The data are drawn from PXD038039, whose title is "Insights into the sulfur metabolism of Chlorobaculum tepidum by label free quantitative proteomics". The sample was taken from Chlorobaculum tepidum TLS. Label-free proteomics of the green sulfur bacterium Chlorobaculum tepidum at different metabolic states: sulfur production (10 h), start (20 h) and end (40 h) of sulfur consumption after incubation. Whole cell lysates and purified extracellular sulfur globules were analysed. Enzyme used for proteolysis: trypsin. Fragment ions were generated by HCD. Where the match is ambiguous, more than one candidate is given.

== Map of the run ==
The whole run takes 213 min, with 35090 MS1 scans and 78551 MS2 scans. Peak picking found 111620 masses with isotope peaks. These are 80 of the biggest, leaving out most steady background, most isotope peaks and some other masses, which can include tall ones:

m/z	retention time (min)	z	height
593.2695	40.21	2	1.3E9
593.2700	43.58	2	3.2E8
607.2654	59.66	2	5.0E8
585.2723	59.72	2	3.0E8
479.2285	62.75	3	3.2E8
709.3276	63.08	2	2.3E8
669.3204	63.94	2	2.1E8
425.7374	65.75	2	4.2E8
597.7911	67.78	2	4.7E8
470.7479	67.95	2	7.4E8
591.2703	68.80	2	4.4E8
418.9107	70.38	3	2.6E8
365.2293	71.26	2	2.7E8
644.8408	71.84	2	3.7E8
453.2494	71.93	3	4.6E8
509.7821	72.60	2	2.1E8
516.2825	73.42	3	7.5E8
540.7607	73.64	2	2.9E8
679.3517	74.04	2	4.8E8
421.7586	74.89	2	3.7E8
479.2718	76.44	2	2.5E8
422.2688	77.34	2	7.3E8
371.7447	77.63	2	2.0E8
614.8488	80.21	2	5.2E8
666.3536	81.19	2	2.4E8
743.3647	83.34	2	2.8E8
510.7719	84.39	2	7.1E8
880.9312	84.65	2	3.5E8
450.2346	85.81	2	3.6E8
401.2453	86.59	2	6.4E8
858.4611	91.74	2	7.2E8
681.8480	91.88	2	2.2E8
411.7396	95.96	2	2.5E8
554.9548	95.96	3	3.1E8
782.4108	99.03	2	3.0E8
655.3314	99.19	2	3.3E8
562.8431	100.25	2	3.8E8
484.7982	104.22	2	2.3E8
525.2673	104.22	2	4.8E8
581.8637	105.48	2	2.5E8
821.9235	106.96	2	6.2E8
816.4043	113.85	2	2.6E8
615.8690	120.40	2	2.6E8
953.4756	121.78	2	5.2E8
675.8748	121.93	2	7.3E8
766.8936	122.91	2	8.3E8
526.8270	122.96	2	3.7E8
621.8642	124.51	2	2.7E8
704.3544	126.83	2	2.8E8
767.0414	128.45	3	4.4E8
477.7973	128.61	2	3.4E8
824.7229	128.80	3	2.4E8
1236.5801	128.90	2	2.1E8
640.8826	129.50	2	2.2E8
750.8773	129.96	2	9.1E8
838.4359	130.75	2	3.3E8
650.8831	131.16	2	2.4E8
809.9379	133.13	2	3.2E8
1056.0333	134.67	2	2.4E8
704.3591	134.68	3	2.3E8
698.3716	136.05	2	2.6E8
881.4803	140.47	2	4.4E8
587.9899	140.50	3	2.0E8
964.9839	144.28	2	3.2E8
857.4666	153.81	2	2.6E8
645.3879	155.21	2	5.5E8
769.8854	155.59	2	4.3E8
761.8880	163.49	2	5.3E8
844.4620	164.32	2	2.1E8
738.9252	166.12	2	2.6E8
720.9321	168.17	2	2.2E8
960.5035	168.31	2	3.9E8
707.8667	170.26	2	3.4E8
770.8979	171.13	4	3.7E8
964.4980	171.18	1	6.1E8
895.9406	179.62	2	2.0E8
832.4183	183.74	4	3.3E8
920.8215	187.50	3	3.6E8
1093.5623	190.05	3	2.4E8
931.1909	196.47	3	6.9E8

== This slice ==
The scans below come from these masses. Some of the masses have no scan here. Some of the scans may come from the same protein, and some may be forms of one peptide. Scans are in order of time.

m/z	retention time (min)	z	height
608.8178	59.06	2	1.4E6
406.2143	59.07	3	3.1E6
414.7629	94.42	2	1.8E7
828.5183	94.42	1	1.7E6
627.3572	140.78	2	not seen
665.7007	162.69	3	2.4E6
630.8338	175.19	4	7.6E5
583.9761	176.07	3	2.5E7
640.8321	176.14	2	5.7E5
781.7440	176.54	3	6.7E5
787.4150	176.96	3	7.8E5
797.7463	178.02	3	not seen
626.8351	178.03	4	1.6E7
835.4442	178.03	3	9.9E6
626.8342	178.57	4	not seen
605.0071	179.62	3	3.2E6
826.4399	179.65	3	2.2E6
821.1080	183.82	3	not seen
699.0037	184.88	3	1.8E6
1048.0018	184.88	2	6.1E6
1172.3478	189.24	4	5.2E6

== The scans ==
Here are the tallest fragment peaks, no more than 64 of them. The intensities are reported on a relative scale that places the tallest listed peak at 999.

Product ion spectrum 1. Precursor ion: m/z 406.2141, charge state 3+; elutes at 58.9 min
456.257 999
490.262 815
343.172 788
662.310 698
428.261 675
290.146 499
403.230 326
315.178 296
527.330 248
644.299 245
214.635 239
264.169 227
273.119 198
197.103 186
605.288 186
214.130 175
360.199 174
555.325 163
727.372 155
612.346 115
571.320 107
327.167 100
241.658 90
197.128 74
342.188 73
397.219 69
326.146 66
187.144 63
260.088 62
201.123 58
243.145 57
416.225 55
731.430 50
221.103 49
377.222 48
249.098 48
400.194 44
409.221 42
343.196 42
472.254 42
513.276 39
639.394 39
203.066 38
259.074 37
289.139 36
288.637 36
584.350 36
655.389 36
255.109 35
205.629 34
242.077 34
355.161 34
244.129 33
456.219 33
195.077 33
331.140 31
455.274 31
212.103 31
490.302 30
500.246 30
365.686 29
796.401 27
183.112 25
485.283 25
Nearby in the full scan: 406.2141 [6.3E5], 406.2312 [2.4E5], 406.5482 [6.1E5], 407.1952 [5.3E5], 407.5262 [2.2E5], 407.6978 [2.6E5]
Best hit: GREIVGDSIDR
Reliability: 99%
Source protein: Ferritin/DPS domain-containing protein (CT1328, Q8KCT3)
Fragment assignments: internal SI-H2O (183.112), b2-NH3 (197.103), internal SI (201.123), internal DS (203.066), b2 (214.130), internal GDS-H2O (242.077), internal GDS (260.088), y2-NH3 (273.119), y2 (290.146), a3 (315.178), b3-NH3 (326.146), b3 (343.172), y3 (403.230), a4 (428.261), b4 (456.257), y4-H2O (472.254), y4 (490.262), a5 (527.330), b5 (555.325), a6 (584.350), y5 (605.288), b6 (612.346), y6-H2O (644.299), y6 (662.310), b7 (727.372), b8-H2O (796.401)

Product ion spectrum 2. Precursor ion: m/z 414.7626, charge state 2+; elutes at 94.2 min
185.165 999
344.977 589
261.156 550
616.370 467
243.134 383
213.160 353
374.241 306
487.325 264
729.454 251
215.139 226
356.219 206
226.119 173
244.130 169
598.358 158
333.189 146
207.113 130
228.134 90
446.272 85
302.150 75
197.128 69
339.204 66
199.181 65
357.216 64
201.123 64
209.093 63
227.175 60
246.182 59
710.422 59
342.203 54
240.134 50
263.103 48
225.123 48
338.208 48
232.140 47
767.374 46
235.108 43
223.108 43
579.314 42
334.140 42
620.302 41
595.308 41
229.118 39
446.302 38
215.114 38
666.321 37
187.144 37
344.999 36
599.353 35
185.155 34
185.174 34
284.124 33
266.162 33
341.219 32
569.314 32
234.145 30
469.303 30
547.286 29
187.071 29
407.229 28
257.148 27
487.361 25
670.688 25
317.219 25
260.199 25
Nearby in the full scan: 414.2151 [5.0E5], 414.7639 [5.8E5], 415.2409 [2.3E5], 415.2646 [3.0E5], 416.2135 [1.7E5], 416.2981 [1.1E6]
Best hit: VLELLNK
Reliability: 99%
Source protein: Ferritin/DPS domain-containing protein (CT1328, Q8KCT3)
Fragment assignments: a2 (185.165), internal LL-CO (199.181), b2 (213.160), internal LE-CO (215.139), internal LE-H2O (225.123), internal LL (227.175), internal LN (228.134), internal LE (243.134), y2-NH3 (244.130), y2 (261.156), internal LEL-H2O (338.208), internal LLN (341.219), b3 (342.203), internal LEL (356.219), y3-NH3 (357.216), y3 (374.241), internal LELL (469.303), y4 (487.325), y5-H2O (598.358), y5 (616.370), y6 (729.454)

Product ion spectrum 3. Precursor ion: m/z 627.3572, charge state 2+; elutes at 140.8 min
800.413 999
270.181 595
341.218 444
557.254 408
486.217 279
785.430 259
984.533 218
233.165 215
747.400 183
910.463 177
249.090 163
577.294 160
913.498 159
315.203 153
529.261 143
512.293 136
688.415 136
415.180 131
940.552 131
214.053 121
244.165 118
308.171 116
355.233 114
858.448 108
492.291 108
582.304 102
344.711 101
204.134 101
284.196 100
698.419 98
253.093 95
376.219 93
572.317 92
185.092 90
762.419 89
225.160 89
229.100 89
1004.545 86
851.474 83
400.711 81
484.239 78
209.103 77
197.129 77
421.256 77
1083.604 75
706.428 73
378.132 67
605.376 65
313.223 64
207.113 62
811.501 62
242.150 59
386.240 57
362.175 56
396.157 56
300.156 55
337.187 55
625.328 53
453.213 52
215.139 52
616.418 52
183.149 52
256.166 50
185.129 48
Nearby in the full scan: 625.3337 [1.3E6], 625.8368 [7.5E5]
Best hit: AVVAIPMWAAPK
Reliability: 99%
Source protein: DegT/DnrJ/EryC1/StrS family protein (CT1151, Q8KDA3)
Fragment assignments: y2 (244.165), b3 (270.181), internal VAI (284.196), a4 (313.223), y3 (315.203), b4 (341.218), y4 (386.240), y7^2 (400.711), internal PMW (415.180), internal PMWA (486.217), internal PMWAA (557.254), y5 (572.317), y7 (800.413), y8 (913.498), y9 (984.533), y10 (1083.604)
Probable co-eluting peptide: HAVIALTYVYGIGNTSAK (3+, m/z 626.68): b2 (209.103), b3 (308.171), b4 (421.256), b5 (492.291), y6 (577.294), b6 (605.376), b7 (706.428), y8 (747.400), y9 (910.463)

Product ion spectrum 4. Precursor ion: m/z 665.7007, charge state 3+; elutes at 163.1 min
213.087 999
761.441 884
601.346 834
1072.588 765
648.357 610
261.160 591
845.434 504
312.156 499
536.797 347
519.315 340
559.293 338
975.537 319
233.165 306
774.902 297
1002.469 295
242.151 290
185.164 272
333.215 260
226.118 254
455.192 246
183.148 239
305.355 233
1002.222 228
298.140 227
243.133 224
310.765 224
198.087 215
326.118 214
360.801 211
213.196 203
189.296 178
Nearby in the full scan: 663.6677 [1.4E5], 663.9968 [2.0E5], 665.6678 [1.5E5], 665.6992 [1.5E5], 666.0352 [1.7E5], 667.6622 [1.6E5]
Best hit: no confident match

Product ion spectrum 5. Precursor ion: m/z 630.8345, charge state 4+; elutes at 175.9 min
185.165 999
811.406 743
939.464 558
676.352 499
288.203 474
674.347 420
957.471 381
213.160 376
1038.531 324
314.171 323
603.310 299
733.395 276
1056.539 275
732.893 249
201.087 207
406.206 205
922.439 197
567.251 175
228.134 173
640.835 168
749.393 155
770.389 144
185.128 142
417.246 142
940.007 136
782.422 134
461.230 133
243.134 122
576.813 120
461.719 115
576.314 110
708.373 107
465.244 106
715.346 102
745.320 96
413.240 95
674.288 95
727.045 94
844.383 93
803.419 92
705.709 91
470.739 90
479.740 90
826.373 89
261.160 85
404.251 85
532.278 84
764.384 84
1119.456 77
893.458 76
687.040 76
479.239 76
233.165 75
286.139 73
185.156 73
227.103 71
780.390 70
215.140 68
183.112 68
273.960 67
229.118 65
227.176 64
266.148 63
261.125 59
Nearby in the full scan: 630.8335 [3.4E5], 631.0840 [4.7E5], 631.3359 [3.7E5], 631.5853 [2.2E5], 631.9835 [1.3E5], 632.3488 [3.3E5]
Best hit: IVEGPM[Oxidation]KDAVIAELVQHAADELR
Reliability: 99%
Source protein: Ferritin/DPS domain-containing protein (CT1328, Q8KCT3)
Fragment assignments: internal IA (185.128), a2 (185.165), internal AE (201.087), b2 (213.160), internal EL-CO (215.140), internal VQ (228.134), internal VE (229.118), internal EL (243.134), internal VEG (286.139), y2 (288.203), internal IAE (314.171), y7^2 (406.206), internal VIAE (413.240), y3 (417.246), y8-H2O^2 (461.230), y8-NH3^2 (461.719), b9^2 (479.239), b9^2 M+1 (479.740), y4 (532.278), y10^2 (576.314), y10^2 M+1 (576.813), y5 (603.310), y11^2 (640.835), y6 (674.347), y12^2 (676.352), y20^3 (727.045), y13^2 (732.893), y13^2 M+1 (733.395), y14^2 (782.422), y7 (811.406), y8-NH3 (922.439), y8 (939.464), b9 (957.471), y9 (1038.531), b10 (1056.539)

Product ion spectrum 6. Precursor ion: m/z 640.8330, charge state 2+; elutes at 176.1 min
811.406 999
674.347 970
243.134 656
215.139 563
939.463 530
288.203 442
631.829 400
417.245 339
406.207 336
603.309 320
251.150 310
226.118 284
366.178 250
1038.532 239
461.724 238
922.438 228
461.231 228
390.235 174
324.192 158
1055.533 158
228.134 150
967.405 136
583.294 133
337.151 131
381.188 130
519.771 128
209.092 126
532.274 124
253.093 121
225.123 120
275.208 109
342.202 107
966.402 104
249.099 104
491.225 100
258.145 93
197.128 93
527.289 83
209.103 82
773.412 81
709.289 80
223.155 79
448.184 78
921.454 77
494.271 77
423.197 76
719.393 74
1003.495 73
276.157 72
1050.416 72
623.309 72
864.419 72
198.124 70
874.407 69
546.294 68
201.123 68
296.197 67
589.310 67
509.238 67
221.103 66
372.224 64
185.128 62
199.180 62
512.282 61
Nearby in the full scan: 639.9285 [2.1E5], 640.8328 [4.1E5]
Compared with scan 5, the neutral mass is about 1239.66 Da lighter. Shared peaks include that scan's y3, y4, y5, y6, y7, y7^2, y8 and y9.
Best hit: ELVQHAADELR
Reliability: 99%
Source protein: Ferritin/DPS domain-containing protein (CT1328, Q8KCT3)
Fragment assignments: internal HA (209.103), a2 (215.139), b2-H2O (225.123), internal VQ (228.134), b2 (243.134), y2 (288.203), b3-H2O (324.192), b3 (342.202), y7^2 (406.207), y3 (417.245), y8-H2O^2 (461.231), y8-NH3^2 (461.724), y9^2 (519.771), y4 (532.274), b5-H2O (589.310), y5 (603.309), precursor-H2O^2 (631.829), y6 (674.347), y7 (811.406), b8 (864.419), y8-H2O (921.454), y8-NH3 (922.438), y8 (939.463), y9 (1038.532)

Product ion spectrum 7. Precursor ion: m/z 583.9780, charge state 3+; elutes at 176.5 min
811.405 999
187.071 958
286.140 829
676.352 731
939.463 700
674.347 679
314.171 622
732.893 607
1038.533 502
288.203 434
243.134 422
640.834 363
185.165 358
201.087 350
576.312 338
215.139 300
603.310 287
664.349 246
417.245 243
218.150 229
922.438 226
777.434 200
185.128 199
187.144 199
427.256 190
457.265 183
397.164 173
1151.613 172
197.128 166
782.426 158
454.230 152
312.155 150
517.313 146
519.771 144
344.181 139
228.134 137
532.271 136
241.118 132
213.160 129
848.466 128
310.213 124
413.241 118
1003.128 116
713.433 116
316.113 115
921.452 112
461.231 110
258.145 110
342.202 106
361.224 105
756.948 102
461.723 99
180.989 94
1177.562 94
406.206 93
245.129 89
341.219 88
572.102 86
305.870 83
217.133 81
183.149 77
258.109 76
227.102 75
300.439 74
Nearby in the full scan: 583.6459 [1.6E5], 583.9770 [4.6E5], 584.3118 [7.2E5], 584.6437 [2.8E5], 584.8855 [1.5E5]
Against scan 6, this peptide measures about 469.26 Da heavier. The peaks in common include scan 6's y4, y5, y6, y7, y7^2, y8, y9 and y9^2.
Best hit: DAVIAELVQHAADELR
Reliability: 99%
Source protein: Ferritin/DPS domain-containing protein (CT1328, Q8KCT3)
Fragment assignments: internal IA (185.128), internal VI-CO (185.165), b2 (187.071), internal AE (201.087), internal VI (213.160), internal EL-CO (215.139), internal VQ (228.134), internal EL (243.134), internal AAD (258.109), a3 (258.145), b3 (286.140), y2 (288.203), internal IAE (314.171), internal ADE (316.113), internal LVQ (341.219), internal ELV (342.202), y7^2 (406.206), internal VIAE (413.241), y3 (417.245), internal IAEL (427.256), y8-H2O^2 (461.231), y8-NH3^2 (461.723), y9^2 (519.771), y4 (532.271), y10^2 (576.312), y5 (603.310), y11^2 (640.834), y6 (674.347), y12^2 (676.352), y13^2 (732.893), y14^2 (782.426), y7 (811.405), y8-H2O (921.452), y8-NH3 (922.438), y8 (939.463), y9 (1038.533), y10 (1151.613)

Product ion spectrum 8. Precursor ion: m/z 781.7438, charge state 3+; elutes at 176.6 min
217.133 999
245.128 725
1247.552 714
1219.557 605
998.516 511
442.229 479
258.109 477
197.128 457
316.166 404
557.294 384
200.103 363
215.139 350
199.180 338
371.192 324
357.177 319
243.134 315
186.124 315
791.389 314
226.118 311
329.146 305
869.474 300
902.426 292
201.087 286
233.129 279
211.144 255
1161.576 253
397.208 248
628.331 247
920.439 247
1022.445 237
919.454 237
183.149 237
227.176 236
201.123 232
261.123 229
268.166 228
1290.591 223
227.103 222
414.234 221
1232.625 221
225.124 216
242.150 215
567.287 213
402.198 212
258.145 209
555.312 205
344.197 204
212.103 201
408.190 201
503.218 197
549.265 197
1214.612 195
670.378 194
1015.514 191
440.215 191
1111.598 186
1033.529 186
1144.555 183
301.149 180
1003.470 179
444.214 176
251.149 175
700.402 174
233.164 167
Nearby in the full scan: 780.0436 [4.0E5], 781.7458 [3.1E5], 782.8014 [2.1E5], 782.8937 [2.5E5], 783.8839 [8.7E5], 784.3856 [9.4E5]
Best hit: AGAELIGKEELAQIQ[Ammonia-loss]ELFSGEK
Reliability: 70%
Source protein: DegT/DnrJ/EryC1/StrS family protein (CT1151, Q8KDA3), if the peptide is right
Fragment assignments: b3 (200.103), internal GAE (258.109), y2-H2O (258.145), a4 (301.149), b4 (329.146), internal GAEL (371.192), y4-H2O (402.198), a5 (414.234), b5 (442.229), y5-H2O (549.265), b6 (555.312), y5 (567.287), y7-H2O (791.389), b9 (869.474), y8-H2O (902.426), y8 (920.439), b10 (998.516), y9-H2O (1015.514), y9 (1033.529), b11 (1111.598), y10-NH3 (1144.555), y10 (1161.576), y11-H2O (1214.612), y11 (1232.625)

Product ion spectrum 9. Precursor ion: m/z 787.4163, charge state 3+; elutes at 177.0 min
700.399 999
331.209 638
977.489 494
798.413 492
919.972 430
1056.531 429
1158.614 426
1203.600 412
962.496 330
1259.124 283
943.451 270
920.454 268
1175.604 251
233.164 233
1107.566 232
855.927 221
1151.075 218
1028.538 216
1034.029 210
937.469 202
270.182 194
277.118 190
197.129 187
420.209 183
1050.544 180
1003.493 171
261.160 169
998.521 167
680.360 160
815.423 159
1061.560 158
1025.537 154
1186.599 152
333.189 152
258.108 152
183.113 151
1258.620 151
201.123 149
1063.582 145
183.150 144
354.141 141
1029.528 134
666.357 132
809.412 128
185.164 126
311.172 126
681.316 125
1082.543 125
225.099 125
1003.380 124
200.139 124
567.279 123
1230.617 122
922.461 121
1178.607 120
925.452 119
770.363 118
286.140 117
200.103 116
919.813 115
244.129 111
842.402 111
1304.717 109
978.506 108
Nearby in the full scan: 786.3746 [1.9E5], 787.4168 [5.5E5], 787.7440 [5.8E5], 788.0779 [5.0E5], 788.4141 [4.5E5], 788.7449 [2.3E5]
Best hit: AGAELIGKEELAQIQELFSGEK
Reliability: 90%
Source protein: DegT/DnrJ/EryC1/StrS family protein (CT1151, Q8KDA3)
Fragment assignments: b3 (200.103), y4 (420.209), y5 (567.279), y6 (680.360), y7 (809.412), y8-NH3 (920.454), y8 (937.469), b18-NH3^2 (962.496), b10 (998.521), b20-H2O^2 (1034.029), y9 (1050.544), b21^2 (1107.566), y10 (1178.607)
Probable co-eluting peptide: NLDDRVETLFPVFDPSLVER (3+, m/z 787.74): y6 (700.399), y7 (815.423), b7 (842.402), b8 (943.451), b9 (1056.531), y9 (1061.560), y10 (1158.614), b10 (1203.600)

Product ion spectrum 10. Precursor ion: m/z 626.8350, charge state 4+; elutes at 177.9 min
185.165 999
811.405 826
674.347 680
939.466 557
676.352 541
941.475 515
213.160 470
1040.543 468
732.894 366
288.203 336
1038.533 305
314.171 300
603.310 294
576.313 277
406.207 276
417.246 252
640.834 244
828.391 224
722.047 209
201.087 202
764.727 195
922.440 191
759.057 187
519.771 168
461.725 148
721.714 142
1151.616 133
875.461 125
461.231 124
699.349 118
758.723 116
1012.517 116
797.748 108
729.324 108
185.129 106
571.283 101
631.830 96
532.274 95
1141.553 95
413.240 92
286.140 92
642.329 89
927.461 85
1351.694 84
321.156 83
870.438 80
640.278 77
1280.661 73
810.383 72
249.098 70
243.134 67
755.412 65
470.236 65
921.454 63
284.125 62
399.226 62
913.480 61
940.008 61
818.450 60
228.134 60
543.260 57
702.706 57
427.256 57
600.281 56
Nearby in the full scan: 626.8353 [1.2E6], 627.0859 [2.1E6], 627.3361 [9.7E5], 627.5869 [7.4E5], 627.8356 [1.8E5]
Compared with scan 5, this peptide measures about 16.00 Da lighter. The peaks in common include scan 5's y7, y7^2, y8, y9, y10^2, y11^2, y12^2 and y13^2. Moved by the same mass, divided by the ion's charge: that scan's b9 to 941.475, b10 to 1040.543, y20^3 to 721.714.
Best hit: IVEGPMKDAVIAELVQHAADELR
Reliability: 99%
Source protein: Ferritin/DPS domain-containing protein (CT1328, Q8KCT3)
Fragment assignments: internal IA (185.129), a2 (185.165), internal AE (201.087), b2 (213.160), internal VQ (228.134), internal EL (243.134), internal EGP (284.125), internal VEG (286.140), y2 (288.203), internal IAE (314.171), b4 (399.226), y7^2 (406.207), internal VIAE (413.240), y3 (417.246), internal IAEL (427.256), y8-H2O^2 (461.231), y8-NH3^2 (461.725), y8^2 (470.236), y9^2 (519.771), y4 (532.274), internal PMKDA (543.260), y10^2 (576.313), y5 (603.310), y11-H2O^2 (631.830), y11^2 (640.834), internal PMKDAV (642.329), y6 (674.347), y12^2 (676.352), y19^3 (702.706), y20^3 (721.714), y20^3 M+1 (722.047), y13^2 (732.894), b7 (755.412), y21^3 (764.727), y22^3 (797.748), y7 (811.405), b8 (870.438), y16^2 (875.461), a9 (913.480), y8-H2O (921.454), y8-NH3 (922.440), y8 (939.466), b9 (941.475), y9 (1038.533), b10 (1040.543), y10 (1151.616), y11 (1280.661), y12 (1351.694)

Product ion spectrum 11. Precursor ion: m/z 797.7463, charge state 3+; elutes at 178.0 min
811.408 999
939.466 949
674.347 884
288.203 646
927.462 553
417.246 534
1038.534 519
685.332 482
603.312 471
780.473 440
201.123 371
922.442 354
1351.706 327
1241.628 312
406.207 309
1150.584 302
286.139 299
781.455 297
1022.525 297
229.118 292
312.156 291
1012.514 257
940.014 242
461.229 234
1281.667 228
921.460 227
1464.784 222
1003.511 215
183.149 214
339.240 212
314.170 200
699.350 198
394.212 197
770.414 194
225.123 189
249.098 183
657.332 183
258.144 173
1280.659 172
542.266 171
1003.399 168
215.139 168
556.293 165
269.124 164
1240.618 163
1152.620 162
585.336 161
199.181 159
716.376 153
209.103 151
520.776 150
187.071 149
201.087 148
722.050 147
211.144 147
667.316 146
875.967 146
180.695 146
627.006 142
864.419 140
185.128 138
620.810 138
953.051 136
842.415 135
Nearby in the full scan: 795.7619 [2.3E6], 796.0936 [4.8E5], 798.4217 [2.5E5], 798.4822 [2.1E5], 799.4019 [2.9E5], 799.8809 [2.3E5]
Compared with scan 10, this peptide measures about 113.09 Da lighter. The peaks in common include scan 10's y5, y6, y7, y7^2, y8, y9, y11 and y12. Moved by the same mass: that scan's b4 to 286.139 (b3 here), b10 to 927.462 (b9 here).
Best hit: VEGPMKDAVIAELVQHAADELR
Reliability: 99%
Source protein: Ferritin/DPS domain-containing protein (CT1328, Q8KCT3)
Fragment assignments: internal IA (185.128), internal EG (187.071), internal AE (201.087), a2 (201.123), internal HA (209.103), b2 (229.118), a3 (258.144), b3 (286.139), y2 (288.203), internal IAE (314.170), y7^2 (406.207), y3 (417.246), y8-H2O^2 (461.229), b10^2 (520.776), b11^2 (556.293), y5 (603.312), b12^2 (620.810), y6 (674.347), y7 (811.408), y8-H2O (921.460), y8-NH3 (922.442), b9 (927.462), y8 (939.466), b10-H2O (1022.525), y9 (1038.534), b12 (1240.618), y11 (1280.659), y11 M+1 (1281.667), y12 (1351.706), y13 (1464.784)

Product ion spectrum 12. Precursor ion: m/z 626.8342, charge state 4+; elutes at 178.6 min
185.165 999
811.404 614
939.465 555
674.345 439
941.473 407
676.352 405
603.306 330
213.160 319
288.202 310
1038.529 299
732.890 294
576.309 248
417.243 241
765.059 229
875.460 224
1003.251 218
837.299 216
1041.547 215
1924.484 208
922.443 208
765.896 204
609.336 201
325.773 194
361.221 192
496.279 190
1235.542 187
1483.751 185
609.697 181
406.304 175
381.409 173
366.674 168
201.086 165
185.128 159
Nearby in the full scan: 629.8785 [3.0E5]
The same precursor as scan 10. Shared peaks include scan 10's y6, y7, y8, y9, y10^2, y12^2, y13^2 and y16^2.
Best hit: IVEGPMKDAVIAELVQHAADELR
Reliability: 99%
Source protein: Ferritin/DPS domain-containing protein (CT1328, Q8KCT3)
Fragment assignments: internal IA (185.128), a2 (185.165), internal AE (201.086), b2 (213.160), y2 (288.202), y3 (417.243), b5 (496.279), y10^2 (576.309), y5 (603.306), y6 (674.345), y12^2 (676.352), y13^2 (732.890), y7 (811.404), y16^2 (875.460), y8-NH3 (922.443), y8 (939.465), b9 (941.473), y9 (1038.529)

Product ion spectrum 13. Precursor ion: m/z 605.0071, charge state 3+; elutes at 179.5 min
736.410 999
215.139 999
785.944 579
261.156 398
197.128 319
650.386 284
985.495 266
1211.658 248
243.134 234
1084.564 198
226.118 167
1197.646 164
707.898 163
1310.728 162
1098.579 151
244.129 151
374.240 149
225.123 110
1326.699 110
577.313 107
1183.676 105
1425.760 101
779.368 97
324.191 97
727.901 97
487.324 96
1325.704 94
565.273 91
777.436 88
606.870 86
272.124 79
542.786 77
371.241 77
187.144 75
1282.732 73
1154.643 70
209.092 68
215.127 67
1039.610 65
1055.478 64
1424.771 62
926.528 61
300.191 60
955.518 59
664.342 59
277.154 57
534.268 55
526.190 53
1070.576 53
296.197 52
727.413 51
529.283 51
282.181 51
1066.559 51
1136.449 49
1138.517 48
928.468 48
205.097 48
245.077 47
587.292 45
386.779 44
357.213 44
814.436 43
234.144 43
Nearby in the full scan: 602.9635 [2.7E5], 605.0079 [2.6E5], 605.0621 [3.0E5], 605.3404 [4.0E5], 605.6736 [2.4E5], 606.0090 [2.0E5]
Against scan 2, this peptide measures about 984.49 Da heavier. Recurring here: scan 2's y2, y3 and y4. Shifted by that mass: that scan's b2 to 1197.646 (b11 here), b3 to 1326.699 (b12 here).
Best hit: EIVGDSIDRVLELLNK
Reliability: 98%
Source protein: Ferritin/DPS domain-containing protein (CT1328, Q8KCT3)
Fragment assignments: a2 (215.139), b2-H2O (225.123), b2 (243.134), y2-NH3 (244.129), y2 (261.156), internal VGD (272.124), b3-H2O (324.191), y3-NH3 (357.213), y3 (374.240), y4 (487.324), b10-NH3^2 (534.268), b10^2 (542.786), y10^2 (606.870), y11^2 (650.386), y12^2 (707.898), y13-NH3^2 (727.901), y13^2 (736.410), y14-NH3^2 (777.436), y14^2 (785.944), b9 (985.495), b10-H2O (1066.559), b10 (1084.564), b11 (1197.646), y11-NH3 (1282.732), b12 (1326.699)

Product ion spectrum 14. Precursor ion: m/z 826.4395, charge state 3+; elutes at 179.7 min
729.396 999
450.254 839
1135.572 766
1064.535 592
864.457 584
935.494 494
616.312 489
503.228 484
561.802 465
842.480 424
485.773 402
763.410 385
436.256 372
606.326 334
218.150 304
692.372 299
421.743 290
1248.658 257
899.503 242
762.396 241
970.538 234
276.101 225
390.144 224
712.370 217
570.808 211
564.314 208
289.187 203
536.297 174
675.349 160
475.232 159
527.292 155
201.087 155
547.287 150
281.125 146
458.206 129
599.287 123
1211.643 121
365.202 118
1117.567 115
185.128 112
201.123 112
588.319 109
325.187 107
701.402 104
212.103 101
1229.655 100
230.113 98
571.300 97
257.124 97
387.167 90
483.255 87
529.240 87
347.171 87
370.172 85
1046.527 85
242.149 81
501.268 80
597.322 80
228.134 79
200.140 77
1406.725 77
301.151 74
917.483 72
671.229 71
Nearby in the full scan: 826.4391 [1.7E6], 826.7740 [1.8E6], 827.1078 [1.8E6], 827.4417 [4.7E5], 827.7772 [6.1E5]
Best hit: M[Oxidation]QNILIIGATSAIAEATAQQFAAK
Reliability: 99%
Source protein: Oxidoreductase, short-chain dehydrogenase/reductase family (CT0169, Q8KG01)
Fragment assignments: internal AI (185.128), y2-H2O (200.140), internal AE (201.087), y2-NH3 (201.123), b2-CH4SO (212.103), y2 (218.150), internal NI (228.134), internal GAT (230.113), internal IGA (242.149), internal QQ (257.124), b2 (276.101), y3 (289.187), internal TAQ (301.151), internal QFA (347.171), b3 (390.144), y4 (436.256), a4 (475.232), b4 (503.228), y5-NH3 (547.287), y5 (564.314), a5 (588.319), b5-NH3 (599.287), b5 (616.312), y6-NH3 (675.349), y6 (692.372), a6 (701.402), b6-NH3 (712.370), b6 (729.396), y7 (763.410), b7 (842.480), y8 (864.457), b8 (899.503), y9-H2O (917.483), y9 (935.494), b9 (970.538), y10-H2O (1046.527), y10 (1064.535), y11-H2O (1117.567), y11 (1135.572), b12-H2O (1211.643), b12 (1229.655), y12 (1248.658), y14 (1406.725)

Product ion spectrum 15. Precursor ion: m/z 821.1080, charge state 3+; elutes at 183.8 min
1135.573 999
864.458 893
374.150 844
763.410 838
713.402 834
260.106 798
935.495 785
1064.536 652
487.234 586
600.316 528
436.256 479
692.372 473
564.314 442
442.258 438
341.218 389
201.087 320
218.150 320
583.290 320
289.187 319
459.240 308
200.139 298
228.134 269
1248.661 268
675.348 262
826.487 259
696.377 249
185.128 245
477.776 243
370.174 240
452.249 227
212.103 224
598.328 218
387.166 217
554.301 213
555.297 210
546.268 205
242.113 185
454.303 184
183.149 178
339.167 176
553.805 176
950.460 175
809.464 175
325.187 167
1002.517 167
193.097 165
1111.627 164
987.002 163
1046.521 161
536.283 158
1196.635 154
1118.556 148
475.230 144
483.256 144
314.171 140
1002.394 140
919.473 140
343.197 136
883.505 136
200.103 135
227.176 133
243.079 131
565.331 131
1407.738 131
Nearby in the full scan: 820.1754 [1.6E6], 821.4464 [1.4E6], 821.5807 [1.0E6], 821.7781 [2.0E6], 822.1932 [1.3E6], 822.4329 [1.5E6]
Compared with scan 14, the neutral mass is about 15.99 Da lighter. Shared peaks include that scan's y5, y6, y7, y8, y9, y10, y11 and y12. Shifted by that mass: scan 14's b2 to 260.106, b3 to 374.150, b4 to 487.234, b5 to 600.316, b6 to 713.402.
Best hit: MQNILIIGATSAIAEATAQQFAAK
Reliability: 99%
Source protein: Oxidoreductase, short-chain dehydrogenase/reductase family (CT0169, Q8KG01)
Fragment assignments: internal AI (185.128), internal AQ (200.103), y2-H2O (200.139), internal AE (201.087), y2 (218.150), internal IL (227.176), internal NI (228.134), b2-NH3 (243.079), b2 (260.106), y3 (289.187), internal IAE (314.171), internal NIL (341.218), internal IGAT (343.197), b3 (374.150), y4 (436.256), internal NILI (454.303), a4 (459.240), internal AQQF (475.230), b4 (487.234), y5 (564.314), b5-NH3 (583.290), b5 (600.316), y6-NH3 (675.348), y6 (692.372), b6-NH3 (696.377), b6 (713.402), y7 (763.410), b7-NH3 (809.464), b7 (826.487), y8 (864.458), b8 (883.505), y9 (935.495), y10-H2O (1046.521), y10 (1064.536), y11-NH3 (1118.556), y11 (1135.573), b12-NH3 (1196.635), y12 (1248.661)

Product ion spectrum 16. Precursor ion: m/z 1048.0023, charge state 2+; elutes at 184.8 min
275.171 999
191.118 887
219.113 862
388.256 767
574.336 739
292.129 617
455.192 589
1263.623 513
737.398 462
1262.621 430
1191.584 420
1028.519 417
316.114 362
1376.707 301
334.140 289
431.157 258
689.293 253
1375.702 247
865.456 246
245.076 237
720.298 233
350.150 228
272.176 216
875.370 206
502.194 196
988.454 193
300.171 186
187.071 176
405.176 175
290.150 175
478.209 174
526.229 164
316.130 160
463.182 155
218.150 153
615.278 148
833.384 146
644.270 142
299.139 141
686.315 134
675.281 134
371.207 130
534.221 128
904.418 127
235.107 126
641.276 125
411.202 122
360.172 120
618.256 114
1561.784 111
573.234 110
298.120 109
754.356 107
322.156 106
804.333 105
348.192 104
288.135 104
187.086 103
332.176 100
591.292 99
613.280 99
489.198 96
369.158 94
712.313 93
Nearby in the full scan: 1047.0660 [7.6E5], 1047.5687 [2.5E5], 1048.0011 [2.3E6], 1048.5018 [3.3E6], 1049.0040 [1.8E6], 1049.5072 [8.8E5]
Best hit: AFADEWLAYYQYWIGAK
Reliability: 99%
Source protein: Ferritin/DPS domain-containing protein (CT1328, Q8KCT3)
Fragment assignments: internal AD (187.071), a2 (191.118), y2 (218.150), b2 (219.113), internal AY (235.107), internal DE (245.076), internal WL-CO (272.176), y3 (275.171), internal EW-CO (288.135), b3 (290.150), internal YQ (292.129), internal EW-H2O (298.120), internal WL (300.171), internal ADE (316.114), internal EW (316.130), internal YW-CO (322.156), internal FAD (334.140), internal LAY (348.192), internal YW (350.150), internal WLA (371.207), y4 (388.256), b4 (405.176), internal DEW (431.157), internal YYQ (455.192), internal FADE (463.182), internal QYW (478.209), internal ADEW (502.194), internal AYYQ (526.229), b5 (534.221), y5 (574.336), internal QYWI (591.292), internal YYQY (618.256), internal YQYW (641.276), b6 (720.298), y6 (737.398), b7 (833.384), y7 (865.456), b8 (904.418), y8 (1028.519), y9 (1191.584), y10 (1262.621), y10 M+1 (1263.623), y11 (1375.702), y11 M+1 (1376.707), y12 (1561.784)

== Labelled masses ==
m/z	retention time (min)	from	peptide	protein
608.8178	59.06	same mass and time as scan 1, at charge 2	GREIVGDSIDR	Ferritin/DPS domain-containing protein (Q8KCT3)
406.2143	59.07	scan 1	GREIVGDSIDR	Ferritin/DPS domain-containing protein (Q8KCT3)
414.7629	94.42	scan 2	VLELLNK	Ferritin/DPS domain-containing protein (Q8KCT3)
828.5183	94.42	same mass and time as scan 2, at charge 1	VLELLNK	Ferritin/DPS domain-containing protein (Q8KCT3)
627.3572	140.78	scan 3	AVVAIPMWAAPK	DegT/DnrJ/EryC1/StrS family protein (Q8KDA3)
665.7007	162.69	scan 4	unknown	-
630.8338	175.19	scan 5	IVEGPM[Oxidation]KDAVIAELVQHAADELR	Ferritin/DPS domain-containing protein (Q8KCT3)
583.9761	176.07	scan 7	DAVIAELVQHAADELR	Ferritin/DPS domain-containing protein (Q8KCT3)
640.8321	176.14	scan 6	ELVQHAADELR	Ferritin/DPS domain-containing protein (Q8KCT3)
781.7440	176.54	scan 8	AGAELIGKEELAQIQ[Ammonia-loss]ELFSGEK (uncertain)	DegT/DnrJ/EryC1/StrS family protein (Q8KDA3), if the peptide is right
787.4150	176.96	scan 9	AGAELIGKEELAQIQELFSGEK	DegT/DnrJ/EryC1/StrS family protein (Q8KDA3)
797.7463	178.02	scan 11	VEGPMKDAVIAELVQHAADELR	Ferritin/DPS domain-containing protein (Q8KCT3)
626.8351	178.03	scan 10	IVEGPMKDAVIAELVQHAADELR	Ferritin/DPS domain-containing protein (Q8KCT3)
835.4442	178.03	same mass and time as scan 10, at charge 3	IVEGPMKDAVIAELVQHAADELR	Ferritin/DPS domain-containing protein (Q8KCT3)
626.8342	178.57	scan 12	IVEGPMKDAVIAELVQHAADELR	Ferritin/DPS domain-containing protein (Q8KCT3)
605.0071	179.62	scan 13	EIVGDSIDRVLELLNK	Ferritin/DPS domain-containing protein (Q8KCT3)
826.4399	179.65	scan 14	M[Oxidation]QNILIIGATSAIAEATAQQFAAK	Oxidoreductase, short-chain dehydrogenase/reductase family (Q8KG01)
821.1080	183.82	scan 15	MQNILIIGATSAIAEATAQQFAAK	Oxidoreductase, short-chain dehydrogenase/reductase family (Q8KG01)
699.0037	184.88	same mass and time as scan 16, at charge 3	AFADEWLAYYQYWIGAK	Ferritin/DPS domain-containing protein (Q8KCT3)
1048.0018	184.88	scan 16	AFADEWLAYYQYWIGAK	Ferritin/DPS domain-containing protein (Q8KCT3)
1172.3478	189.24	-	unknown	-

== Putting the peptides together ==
- Scans 1, 2, 5, 6, 7, 10, 11, 12, 13 and 16: 8 peptides of Ferritin/DPS domain-containing protein (CT1328, Q8KCT3). These scans cover residues 5-62 of its 164 residues.
- Scans 3 and 9: 2 peptides of DegT/DnrJ/EryC1/StrS family protein (CT1151, Q8KDA3). These scans cover residues 2-23 and 124-135 of its 385 residues. Scan 8 may belong here too.